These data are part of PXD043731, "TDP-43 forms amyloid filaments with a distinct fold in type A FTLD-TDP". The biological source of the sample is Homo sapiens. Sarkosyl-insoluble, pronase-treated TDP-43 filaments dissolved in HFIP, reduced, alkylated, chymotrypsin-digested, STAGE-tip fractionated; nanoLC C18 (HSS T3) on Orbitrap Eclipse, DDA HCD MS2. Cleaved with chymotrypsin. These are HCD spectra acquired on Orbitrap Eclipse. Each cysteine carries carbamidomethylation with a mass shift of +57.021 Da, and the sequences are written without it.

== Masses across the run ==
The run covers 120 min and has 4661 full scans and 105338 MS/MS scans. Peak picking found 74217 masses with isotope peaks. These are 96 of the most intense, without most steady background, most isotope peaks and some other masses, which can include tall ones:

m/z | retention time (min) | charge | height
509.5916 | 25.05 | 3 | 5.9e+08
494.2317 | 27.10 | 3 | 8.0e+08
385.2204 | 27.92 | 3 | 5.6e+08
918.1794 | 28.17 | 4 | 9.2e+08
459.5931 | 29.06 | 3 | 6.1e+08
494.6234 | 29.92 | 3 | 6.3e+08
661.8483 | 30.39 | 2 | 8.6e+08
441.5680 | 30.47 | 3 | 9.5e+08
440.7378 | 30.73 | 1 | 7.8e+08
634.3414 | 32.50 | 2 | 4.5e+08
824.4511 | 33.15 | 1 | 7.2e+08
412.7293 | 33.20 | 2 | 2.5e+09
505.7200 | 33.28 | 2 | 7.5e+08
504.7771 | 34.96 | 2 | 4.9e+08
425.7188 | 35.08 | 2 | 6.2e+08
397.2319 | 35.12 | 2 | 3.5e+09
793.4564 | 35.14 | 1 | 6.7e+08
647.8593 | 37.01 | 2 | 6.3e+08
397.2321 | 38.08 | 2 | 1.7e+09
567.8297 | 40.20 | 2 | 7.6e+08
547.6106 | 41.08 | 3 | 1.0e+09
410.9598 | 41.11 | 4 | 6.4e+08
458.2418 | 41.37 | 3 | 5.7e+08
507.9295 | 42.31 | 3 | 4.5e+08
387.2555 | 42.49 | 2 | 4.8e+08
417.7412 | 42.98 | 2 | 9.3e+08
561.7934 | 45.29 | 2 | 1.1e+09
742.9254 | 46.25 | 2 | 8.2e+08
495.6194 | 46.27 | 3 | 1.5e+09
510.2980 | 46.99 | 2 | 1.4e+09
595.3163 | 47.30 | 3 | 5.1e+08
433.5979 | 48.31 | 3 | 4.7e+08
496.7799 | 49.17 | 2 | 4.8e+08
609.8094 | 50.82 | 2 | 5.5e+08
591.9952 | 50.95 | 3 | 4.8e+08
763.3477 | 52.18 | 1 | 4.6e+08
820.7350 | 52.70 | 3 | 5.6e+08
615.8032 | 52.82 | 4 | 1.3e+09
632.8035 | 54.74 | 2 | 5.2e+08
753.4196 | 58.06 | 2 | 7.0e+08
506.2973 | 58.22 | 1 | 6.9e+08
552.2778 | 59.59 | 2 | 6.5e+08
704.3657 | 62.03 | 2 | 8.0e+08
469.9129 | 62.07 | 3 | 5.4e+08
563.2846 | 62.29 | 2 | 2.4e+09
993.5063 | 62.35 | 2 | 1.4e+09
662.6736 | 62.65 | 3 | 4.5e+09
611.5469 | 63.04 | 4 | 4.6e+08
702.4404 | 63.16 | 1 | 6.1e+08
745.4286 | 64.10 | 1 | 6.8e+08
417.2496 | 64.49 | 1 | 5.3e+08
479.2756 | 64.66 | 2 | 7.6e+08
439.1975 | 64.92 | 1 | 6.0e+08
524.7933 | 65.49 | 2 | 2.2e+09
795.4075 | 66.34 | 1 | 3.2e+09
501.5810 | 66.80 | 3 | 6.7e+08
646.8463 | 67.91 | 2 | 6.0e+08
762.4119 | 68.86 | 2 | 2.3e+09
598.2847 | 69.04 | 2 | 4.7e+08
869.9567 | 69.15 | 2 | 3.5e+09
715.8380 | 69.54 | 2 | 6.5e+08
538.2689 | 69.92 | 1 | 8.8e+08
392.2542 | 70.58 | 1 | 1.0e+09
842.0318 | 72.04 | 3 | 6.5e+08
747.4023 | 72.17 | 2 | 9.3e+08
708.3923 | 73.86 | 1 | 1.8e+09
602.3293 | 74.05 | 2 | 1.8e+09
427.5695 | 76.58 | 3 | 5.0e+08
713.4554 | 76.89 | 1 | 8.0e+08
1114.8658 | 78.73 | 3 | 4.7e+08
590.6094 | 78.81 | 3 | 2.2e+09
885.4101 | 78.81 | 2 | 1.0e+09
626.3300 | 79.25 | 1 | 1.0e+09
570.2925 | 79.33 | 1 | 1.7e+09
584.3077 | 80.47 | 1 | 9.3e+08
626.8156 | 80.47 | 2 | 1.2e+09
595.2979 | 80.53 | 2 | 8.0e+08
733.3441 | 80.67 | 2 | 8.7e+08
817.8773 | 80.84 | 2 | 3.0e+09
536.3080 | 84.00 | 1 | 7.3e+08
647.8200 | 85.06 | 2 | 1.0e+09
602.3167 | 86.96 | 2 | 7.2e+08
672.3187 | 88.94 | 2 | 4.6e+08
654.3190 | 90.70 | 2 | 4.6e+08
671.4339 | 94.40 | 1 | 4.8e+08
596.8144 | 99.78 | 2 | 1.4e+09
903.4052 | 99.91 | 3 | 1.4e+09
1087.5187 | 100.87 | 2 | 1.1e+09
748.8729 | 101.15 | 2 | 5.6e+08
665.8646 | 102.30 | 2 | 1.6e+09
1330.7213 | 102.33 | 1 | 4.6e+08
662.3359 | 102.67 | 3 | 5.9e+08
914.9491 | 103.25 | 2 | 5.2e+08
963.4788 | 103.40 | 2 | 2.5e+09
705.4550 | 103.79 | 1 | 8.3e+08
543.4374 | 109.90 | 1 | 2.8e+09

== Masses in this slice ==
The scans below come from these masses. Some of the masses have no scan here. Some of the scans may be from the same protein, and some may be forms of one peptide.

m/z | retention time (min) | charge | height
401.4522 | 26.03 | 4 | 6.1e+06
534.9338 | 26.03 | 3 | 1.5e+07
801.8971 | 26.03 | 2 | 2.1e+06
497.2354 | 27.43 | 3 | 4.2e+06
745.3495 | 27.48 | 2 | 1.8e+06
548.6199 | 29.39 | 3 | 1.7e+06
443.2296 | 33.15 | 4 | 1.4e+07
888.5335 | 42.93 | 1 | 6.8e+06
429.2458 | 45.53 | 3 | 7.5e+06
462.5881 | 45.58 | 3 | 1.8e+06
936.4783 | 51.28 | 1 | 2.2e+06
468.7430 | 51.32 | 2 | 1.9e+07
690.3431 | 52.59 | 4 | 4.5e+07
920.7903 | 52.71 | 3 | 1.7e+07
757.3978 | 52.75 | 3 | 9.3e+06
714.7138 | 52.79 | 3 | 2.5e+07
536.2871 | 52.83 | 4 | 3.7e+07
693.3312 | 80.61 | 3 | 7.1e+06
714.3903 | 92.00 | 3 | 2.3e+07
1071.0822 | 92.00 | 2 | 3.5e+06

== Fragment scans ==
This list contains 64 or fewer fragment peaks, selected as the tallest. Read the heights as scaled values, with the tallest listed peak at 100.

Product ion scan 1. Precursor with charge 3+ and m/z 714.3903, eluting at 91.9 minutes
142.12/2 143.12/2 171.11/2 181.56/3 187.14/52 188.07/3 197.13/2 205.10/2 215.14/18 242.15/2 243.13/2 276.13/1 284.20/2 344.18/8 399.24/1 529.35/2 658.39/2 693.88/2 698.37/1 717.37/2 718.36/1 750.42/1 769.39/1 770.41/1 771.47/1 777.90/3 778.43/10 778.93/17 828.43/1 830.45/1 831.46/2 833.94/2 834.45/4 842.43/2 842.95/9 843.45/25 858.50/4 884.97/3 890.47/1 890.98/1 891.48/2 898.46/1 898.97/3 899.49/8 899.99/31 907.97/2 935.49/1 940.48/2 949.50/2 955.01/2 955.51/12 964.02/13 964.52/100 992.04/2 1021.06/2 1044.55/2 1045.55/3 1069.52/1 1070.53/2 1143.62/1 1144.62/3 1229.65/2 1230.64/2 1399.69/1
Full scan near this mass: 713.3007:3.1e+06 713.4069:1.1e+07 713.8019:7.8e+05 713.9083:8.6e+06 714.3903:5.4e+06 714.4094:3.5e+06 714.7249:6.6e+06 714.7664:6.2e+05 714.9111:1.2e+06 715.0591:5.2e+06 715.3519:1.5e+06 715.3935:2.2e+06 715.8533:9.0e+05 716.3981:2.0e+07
Matched peaks: 529.35 = y4, 658.39 = y5, 771.47 = y6, 858.50 = y7, 1229.65 = y11, 778.43 = y14^2, 842.95 = y15^2, 899.49 = y16^2, 964.02 = y17^2, 215.14 = b2, 344.18 = b3, 884.97 = b16^2, 833.94 = y15-H2O^2, 834.45 = y15-NH3^2, 890.98 = y16-NH3^2, 955.01 = y17-H2O^2, 955.51 = y17-NH3^2, 197.13 = b2-H2O, 940.48 = b17-NH3^2, 187.14 = a2, 778.93 = y14^2 13C, 891.48 = y16-NH3^2 13C, 1230.64 = y11 13C
Best hit: TIEIEGLRGANESLERQIL
Confidence: 0.99

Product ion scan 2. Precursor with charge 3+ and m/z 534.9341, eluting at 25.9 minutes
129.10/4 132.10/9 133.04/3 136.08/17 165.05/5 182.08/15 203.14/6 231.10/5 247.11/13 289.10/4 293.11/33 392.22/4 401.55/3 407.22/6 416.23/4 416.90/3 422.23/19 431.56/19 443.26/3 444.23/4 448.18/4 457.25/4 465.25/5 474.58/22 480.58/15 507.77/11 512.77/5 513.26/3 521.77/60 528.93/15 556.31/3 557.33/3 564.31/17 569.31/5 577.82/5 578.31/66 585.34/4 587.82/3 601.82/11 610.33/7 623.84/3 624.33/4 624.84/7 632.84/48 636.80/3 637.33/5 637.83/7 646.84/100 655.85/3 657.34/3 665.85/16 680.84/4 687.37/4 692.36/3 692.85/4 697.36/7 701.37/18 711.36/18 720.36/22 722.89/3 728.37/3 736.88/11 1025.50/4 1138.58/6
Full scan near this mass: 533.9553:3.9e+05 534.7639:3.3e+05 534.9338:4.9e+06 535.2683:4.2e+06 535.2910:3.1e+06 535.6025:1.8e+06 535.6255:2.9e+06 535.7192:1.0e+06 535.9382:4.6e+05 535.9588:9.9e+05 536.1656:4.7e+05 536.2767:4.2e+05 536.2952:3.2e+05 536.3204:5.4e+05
Matched peaks: 182.08 = y1, 448.18 = y3, 457.25 = b8^2, 521.77 = b9^2, 578.31 = b10^2, 646.84 = b11^2, 711.36 = b12^2, 293.11 = y2-H2O, 636.80 = y10-NH3^2, 692.85 = y11-H2O^2, 728.37 = y12-H2O^2, 610.33 = b6-H2O, 1025.50 = b9-NH3, 512.77 = b9-H2O^2, 1138.58 = b10-NH3, 569.31 = b10-H2O^2, 637.83 = b11-H2O^2, 528.93 = precursor-H2O^3, 136.08 = imm(Y)
Best hit: EAIRASREEIHEY
Confidence: 0.90

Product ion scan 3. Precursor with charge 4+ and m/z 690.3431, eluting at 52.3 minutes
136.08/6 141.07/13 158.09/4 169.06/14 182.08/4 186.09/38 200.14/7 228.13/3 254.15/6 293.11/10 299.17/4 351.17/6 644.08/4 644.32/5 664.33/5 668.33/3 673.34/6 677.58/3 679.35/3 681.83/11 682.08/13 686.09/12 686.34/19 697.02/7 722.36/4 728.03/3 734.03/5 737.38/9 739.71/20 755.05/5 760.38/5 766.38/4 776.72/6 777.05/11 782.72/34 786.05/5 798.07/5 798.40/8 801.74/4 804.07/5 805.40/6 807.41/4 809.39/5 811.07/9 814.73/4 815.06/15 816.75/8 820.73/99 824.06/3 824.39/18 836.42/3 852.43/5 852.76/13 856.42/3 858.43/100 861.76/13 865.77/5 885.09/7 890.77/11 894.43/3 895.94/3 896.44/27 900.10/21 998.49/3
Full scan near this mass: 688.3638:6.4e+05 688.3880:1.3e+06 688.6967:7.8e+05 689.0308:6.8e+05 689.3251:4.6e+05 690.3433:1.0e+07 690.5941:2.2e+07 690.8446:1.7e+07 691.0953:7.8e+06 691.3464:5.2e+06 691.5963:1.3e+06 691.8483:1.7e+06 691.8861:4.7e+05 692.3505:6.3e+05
Matched peaks: 182.08 = y1, 737.38 = y12^2, 852.43 = y14^2, 895.94 = y15^2, 673.34 = y17^3, 697.02 = y18^3, 739.71 = y19^3, 782.72 = y20^3, 820.73 = y21^3, 858.43 = y22^3, 644.08 = y22^4, 896.44 = y23^3, 186.09 = b2, 299.17 = b3, 816.75 = b22^3, 293.11 = y2-H2O, 169.06 = b2-NH3, 158.09 = a2, 686.09 = precursor-NH3^4, 200.14 = int(NL-CO), 228.13 = int(NL), 136.08 = imm(Y), 644.32 = y22^4 13C, 686.34 = precursor-NH3^4 13C
Best hit: ANLNEQAARSTEAIRASREEIHEY
Confidence: 0.99

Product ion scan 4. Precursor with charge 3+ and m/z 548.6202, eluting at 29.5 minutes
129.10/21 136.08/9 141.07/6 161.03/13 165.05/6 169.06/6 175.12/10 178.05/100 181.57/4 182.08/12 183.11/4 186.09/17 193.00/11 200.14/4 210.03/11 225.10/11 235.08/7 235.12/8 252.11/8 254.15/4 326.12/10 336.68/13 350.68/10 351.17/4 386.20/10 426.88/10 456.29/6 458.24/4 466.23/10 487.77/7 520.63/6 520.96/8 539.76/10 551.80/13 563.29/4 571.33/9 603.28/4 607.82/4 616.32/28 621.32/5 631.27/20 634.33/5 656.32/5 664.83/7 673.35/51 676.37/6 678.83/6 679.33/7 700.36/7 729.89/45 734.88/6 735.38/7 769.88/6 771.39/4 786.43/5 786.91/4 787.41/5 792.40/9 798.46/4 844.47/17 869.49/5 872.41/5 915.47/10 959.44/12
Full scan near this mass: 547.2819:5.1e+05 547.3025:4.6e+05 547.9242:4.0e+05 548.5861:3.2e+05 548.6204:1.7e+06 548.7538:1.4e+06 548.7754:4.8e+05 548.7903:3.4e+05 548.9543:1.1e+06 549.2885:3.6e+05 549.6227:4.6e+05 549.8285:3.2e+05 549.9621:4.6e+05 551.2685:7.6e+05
Matched peaks: 175.12 = y1, 676.37 = y6, 487.77 = y9^2, 551.80 = y10^2, 616.32 = y11^2, 673.35 = y12^2, 729.89 = y13^2, 786.91 = y14^2, 186.09 = b2, 678.83 = b13^2, 735.38 = b14^2, 607.82 = y11-NH3^2, 664.83 = y12-NH3^2, 169.06 = b2-NH3, 679.33 = b13^2 13C
Best hit: ANLNEQAARSTEAIR
Confidence: 0.99

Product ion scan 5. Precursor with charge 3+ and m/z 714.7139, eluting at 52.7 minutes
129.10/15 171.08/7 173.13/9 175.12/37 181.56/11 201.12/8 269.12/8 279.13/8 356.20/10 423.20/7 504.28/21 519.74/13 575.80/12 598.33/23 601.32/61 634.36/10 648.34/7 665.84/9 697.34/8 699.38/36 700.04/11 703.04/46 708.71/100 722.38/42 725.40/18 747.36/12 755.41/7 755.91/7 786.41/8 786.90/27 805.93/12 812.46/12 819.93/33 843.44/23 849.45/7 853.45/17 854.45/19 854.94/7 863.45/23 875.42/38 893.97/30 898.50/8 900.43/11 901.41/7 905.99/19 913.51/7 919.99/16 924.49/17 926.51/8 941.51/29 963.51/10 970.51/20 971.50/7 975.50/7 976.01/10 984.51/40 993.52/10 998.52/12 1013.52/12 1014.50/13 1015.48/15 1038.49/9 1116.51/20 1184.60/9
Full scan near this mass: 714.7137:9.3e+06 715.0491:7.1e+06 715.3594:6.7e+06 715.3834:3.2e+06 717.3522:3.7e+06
Matched peaks: 175.12 = y1, 504.28 = y4, 747.36 = y6, 875.42 = y8, 601.32 = y11^2, 665.84 = y12^2, 722.38 = y13^2, 786.90 = y14^2, 843.44 = y15^2, 893.97 = y16^2, 356.20 = b3, 699.38 = b6, 812.46 = b7, 941.51 = b8, 998.52 = b9, 634.36 = b11^2, 755.41 = b14^2, 819.93 = b15^2, 863.45 = b16^2, 919.99 = b17^2, 984.51 = b18^2, 1013.52 = y9-H2O, 1014.50 = y9-NH3, 1184.60 = y11-NH3, 963.51 = y17-NH3^2, 924.49 = b8-NH3, 854.45 = b16-H2O^2, 854.94 = b16-NH3^2, 975.50 = b18-H2O^2, 976.01 = b18-NH3^2, 913.51 = a8, 708.71 = precursor-H2O^3, 173.13 = int(SL-CO), 201.12 = int(SL), 755.91 = b14^2 13C
Best hit: QARTIEIEGLRGANESLER
Confidence: 0.99

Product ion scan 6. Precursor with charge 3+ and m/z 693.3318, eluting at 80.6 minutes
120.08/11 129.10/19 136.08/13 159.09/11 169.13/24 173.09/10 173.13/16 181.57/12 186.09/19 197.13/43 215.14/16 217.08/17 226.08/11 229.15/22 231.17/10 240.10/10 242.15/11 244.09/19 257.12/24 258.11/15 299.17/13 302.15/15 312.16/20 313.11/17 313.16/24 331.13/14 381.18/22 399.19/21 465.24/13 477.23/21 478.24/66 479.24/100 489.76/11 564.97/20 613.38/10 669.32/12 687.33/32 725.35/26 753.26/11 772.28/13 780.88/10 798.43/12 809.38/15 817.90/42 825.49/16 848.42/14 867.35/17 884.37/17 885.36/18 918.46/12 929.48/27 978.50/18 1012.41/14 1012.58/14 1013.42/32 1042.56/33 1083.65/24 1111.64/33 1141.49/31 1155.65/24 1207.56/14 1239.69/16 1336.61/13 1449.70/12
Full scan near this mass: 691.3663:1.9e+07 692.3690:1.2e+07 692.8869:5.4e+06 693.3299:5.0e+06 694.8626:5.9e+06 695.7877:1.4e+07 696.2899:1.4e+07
Matched peaks: 978.50 = y8, 489.76 = y8^2, 1207.56 = y10, 1336.61 = y11, 1449.70 = y12, 725.35 = y12^2, 817.90 = y14^2, 244.09 = b2, 331.13 = b3, 780.88 = y13-NH3^2, 809.38 = y14-NH3^2, 226.08 = b2-H2O, 313.11 = b3-H2O, 848.42 = b15-NH3^2, 687.33 = precursor-H2O^3, 299.17 = int(IGQ)
Best hit: QDSIGQLENDLRNTKSEM
Confidence: 0.90

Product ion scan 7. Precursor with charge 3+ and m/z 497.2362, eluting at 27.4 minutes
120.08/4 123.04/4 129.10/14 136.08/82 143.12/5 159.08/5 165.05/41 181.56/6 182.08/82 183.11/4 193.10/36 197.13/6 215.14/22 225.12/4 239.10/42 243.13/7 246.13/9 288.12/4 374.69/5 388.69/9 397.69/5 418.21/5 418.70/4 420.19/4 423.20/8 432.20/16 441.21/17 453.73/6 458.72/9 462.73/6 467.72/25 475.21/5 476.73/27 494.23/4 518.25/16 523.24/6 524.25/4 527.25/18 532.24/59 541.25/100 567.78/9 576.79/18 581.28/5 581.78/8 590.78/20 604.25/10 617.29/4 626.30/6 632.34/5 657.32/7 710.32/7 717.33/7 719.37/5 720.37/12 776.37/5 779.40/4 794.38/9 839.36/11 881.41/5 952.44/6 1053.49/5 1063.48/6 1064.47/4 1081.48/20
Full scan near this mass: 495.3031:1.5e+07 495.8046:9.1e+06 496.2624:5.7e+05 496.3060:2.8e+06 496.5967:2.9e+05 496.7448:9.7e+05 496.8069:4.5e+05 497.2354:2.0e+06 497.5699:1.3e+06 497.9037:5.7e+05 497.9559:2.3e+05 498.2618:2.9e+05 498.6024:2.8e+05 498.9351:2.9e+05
Matched peaks: 182.08 = y1, 239.10 = y2, 243.13 = b2, 657.32 = b5, 794.38 = b6, 397.69 = b6^2, 881.41 = b7, 441.21 = b7^2, 952.44 = b8, 476.73 = b8^2, 1081.48 = b9, 541.25 = b9^2, 590.78 = b10^2, 626.30 = b11^2, 225.12 = b2-H2O, 776.37 = b6-H2O, 388.69 = b6-H2O^2, 432.20 = b7-H2O^2, 467.72 = b8-H2O^2, 1063.48 = b9-H2O, 532.24 = b9-H2O^2, 581.78 = b10-H2O^2, 617.29 = b11-H2O^2, 215.14 = a2, 159.08 = int(SA), 288.12 = int(SAE), 136.08 = imm(Y)
Best hit: ELEERHSAEVAGY
Confidence: 0.99

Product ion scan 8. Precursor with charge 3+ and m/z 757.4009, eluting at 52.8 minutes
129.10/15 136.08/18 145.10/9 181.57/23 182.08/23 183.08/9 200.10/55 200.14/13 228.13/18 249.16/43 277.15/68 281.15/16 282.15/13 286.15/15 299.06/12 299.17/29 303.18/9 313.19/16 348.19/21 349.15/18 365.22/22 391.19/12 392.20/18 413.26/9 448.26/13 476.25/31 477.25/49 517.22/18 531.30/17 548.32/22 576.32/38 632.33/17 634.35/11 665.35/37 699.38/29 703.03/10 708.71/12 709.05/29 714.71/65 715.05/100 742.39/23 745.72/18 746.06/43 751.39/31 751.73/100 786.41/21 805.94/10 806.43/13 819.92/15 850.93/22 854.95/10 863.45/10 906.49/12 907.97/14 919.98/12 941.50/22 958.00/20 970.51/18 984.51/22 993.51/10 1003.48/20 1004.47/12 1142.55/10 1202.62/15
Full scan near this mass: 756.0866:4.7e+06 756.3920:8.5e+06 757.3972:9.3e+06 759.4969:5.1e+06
Relative to scan 5, the neutral mass is about 128.06 Da heavier. Recurring here: that scan's b6, b8, b11^2, b15^2, b16^2, b17^2 and b18^2. Shifted by that mass, divided by the ion's charge: that scan's y1 to 303.18 (y2 here), y4 to 632.33 (y5 here), y8 to 1003.48 (y9 here), y11^2 to 665.35 (y12^2 here), y13^2 to 786.41 (y14^2 here).
Matched peaks: 303.18 = y2, 632.33 = y5, 1003.48 = y9, 665.35 = y12^2, 786.41 = y14^2, 850.93 = y15^2, 958.00 = y17^2, 714.71 = y19^3, 200.10 = b2, 699.38 = b6, 941.50 = b8, 634.35 = b11^2, 819.92 = b15^2, 863.45 = b16^2, 919.98 = b17^2, 984.51 = b18^2, 286.15 = y2-NH3, 1142.55 = y10-NH3, 183.08 = b2-NH3, 277.15 = b5-NH3^2, 751.39 = precursor-H2O^3, 751.73 = precursor-NH3^3, 715.05 = y19^3 13C
Best hit: QARTIEIEGLRGANESLERQ
Confidence: 0.99

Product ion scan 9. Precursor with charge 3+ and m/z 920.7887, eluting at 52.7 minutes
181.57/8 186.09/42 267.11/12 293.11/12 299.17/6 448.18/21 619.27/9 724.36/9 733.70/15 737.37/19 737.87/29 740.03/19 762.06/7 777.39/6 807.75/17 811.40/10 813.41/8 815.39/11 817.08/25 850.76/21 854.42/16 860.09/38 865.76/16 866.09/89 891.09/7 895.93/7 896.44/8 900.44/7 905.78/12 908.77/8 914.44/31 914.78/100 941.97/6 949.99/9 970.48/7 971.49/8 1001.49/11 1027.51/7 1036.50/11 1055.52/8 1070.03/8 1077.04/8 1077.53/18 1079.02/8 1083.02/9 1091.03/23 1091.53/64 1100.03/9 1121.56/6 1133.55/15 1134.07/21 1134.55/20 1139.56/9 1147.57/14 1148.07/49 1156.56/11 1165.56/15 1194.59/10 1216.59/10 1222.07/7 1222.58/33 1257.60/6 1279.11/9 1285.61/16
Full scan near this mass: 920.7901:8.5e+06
Matched peaks: 448.18 = y3, 737.37 = y12^2, 895.93 = y15^2, 896.44 = y23^3, 186.09 = b2, 299.17 = b3, 1055.52 = b10, 1156.56 = b11, 1285.61 = b12, 813.41 = b15^2, 293.11 = y2-H2O, 1036.50 = y18-NH3^2, 1100.03 = y19-H2O^2, 1222.07 = y21-NH3^2, 1091.03 = b20-NH3^2, 1147.57 = b21-NH3^2, 1257.60 = a12, 914.44 = precursor-NH3^3, 737.87 = y12^2 13C, 914.78 = precursor-NH3^3 13C, 1091.53 = b20-NH3^2 13C, 1148.07 = b21-NH3^2 13C, 1222.58 = y21-NH3^2 13C
Best hit: ANLNEQAARSTEAIRASREEIHEY as its M+2 isotope
Confidence: 0.90

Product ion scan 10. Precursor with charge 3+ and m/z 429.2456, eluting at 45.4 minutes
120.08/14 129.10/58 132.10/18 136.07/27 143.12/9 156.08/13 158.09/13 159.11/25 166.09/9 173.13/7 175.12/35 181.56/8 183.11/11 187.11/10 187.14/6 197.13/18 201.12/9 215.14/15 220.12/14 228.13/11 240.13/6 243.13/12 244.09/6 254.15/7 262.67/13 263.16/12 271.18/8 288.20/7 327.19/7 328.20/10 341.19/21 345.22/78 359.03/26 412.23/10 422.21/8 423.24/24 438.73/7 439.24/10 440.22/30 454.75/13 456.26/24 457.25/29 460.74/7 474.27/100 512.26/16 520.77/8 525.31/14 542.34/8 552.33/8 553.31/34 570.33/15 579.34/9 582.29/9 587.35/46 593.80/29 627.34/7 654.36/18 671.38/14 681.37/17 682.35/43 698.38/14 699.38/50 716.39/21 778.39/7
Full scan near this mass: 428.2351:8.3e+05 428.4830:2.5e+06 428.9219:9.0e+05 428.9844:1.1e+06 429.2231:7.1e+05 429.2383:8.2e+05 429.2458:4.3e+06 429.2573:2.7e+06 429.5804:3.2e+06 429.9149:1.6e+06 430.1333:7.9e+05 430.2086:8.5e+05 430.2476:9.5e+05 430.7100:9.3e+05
Matched peaks: 175.12 = y1, 288.20 = y2, 345.22 = y3, 474.27 = y4, 587.35 = y5, 716.39 = y6, 579.34 = y10^2, 457.25 = b4, 570.33 = b5, 699.38 = b6, 158.09 = y1-NH3, 271.18 = y2-NH3, 328.20 = y3-NH3, 456.26 = y4-H2O, 698.38 = y6-H2O, 439.24 = b4-H2O, 440.22 = b4-NH3, 220.12 = b4-H2O^2, 552.33 = b5-H2O, 553.31 = b5-NH3, 681.37 = b6-H2O, 682.35 = b6-NH3, 341.19 = b6-H2O^2, 542.34 = a5, 671.38 = a6, 423.24 = precursor-H2O^3, 187.14 = int(TI-CO), 197.13 = int(TI-H2O), 215.14 = int(TI), 243.13 = int(IE)
Best hit: QARTIEIEGLR
Confidence: 0.99

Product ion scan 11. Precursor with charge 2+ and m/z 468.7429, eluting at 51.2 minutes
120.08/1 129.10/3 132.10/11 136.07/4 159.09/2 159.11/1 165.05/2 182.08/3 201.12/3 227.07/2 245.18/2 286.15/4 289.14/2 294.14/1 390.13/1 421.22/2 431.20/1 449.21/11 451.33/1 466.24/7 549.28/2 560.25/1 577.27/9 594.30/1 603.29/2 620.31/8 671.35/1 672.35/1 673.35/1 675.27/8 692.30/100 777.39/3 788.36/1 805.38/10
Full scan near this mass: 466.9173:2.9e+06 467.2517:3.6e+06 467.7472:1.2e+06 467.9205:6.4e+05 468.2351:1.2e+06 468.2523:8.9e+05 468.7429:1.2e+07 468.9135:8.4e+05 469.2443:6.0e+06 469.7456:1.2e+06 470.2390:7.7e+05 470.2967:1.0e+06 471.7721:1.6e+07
Matched peaks: 132.10 = y1, 245.18 = y2, 286.15 = b2, 449.21 = b3, 577.27 = b4, 289.14 = b4^2, 692.30 = b5, 805.38 = b6, 431.20 = b3-H2O, 560.25 = b4-NH3, 675.27 = b5-NH3, 788.36 = b6-NH3, 421.22 = a3, 549.28 = a4, 777.39 = a6, 136.07 = imm(Y)
Best hit: REYQDLL
Confidence: 0.85

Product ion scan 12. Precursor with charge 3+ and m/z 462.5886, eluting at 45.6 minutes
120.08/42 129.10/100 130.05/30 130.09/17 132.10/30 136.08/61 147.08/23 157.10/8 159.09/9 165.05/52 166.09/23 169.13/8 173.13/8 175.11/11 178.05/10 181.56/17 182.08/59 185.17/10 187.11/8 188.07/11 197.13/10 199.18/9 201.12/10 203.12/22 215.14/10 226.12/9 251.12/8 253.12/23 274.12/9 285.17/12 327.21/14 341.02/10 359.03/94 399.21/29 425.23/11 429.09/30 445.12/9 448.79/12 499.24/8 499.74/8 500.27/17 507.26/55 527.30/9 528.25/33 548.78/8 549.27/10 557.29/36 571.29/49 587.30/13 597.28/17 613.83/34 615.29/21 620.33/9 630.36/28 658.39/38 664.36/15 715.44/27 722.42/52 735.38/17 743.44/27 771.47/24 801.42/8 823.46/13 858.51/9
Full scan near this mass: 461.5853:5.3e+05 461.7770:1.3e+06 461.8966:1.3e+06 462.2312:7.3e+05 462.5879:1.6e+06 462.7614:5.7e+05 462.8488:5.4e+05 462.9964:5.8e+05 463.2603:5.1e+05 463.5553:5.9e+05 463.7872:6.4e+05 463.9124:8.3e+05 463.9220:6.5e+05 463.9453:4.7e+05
Against scan 1, this peptide measures about 755.41 Da lighter. The peaks in common include that scan's y5, y6 and y7. Shifted by that mass, divided by the ion's charge: scan 1's b16^2 to 507.26 (b9^2 here).
Matched peaks: 132.10 = y1, 658.39 = y5, 771.47 = y6, 858.51 = y7, 285.17 = b3, 399.21 = b4, 528.25 = b5, 615.29 = b6, 507.26 = b9^2, 571.29 = b10^2, 597.28 = b6-H2O, 527.30 = int(LERQ)
Best hit: RGANESLERQIL
Confidence: 0.99

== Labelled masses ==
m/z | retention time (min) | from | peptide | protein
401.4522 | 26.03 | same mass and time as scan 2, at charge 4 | EAIRASREEIHEY | INA
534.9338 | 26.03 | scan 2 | EAIRASREEIHEY | INA
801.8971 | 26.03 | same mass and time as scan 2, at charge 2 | EAIRASREEIHEY | INA
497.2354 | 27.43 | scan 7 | ELEERHSAEVAGY | INA
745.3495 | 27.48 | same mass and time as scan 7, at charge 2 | ELEERHSAEVAGY | INA
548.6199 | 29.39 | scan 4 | ANLNEQAARSTEAIR | INA
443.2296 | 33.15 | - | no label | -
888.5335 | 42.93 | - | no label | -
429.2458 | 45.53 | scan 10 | QARTIEIEGLR | INA
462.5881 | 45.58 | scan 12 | RGANESLERQIL | INA
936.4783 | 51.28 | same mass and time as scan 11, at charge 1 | REYQDLL | INA (or a close relative)
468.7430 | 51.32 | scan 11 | REYQDLL | INA (or a close relative)
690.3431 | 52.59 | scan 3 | ANLNEQAARSTEAIRASREEIHEY | INA
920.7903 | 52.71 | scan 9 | ANLNEQAARSTEAIRASREEIHEY as its M+2 isotope | INA
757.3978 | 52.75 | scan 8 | QARTIEIEGLRGANESLERQ | INA
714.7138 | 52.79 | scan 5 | QARTIEIEGLRGANESLER | INA
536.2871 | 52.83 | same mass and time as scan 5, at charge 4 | QARTIEIEGLRGANESLER | INA
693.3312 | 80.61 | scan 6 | QDSIGQLENDLRNTKSEM | INA
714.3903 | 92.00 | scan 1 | TIEIEGLRGANESLERQIL | INA
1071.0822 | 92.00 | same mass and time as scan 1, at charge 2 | TIEIEGLRGANESLERQIL | INA

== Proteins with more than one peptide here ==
- Scans 1, 2, 3, 4, 5, 6, 7, 8, 9, 10, 11 and 12: 11 peptides of Alpha-internexin (INA, Q16352). These scans cover residues 292-315, 320-372 and 377-383 of its 499 residues. 1 of the peptides could also come from a close relative.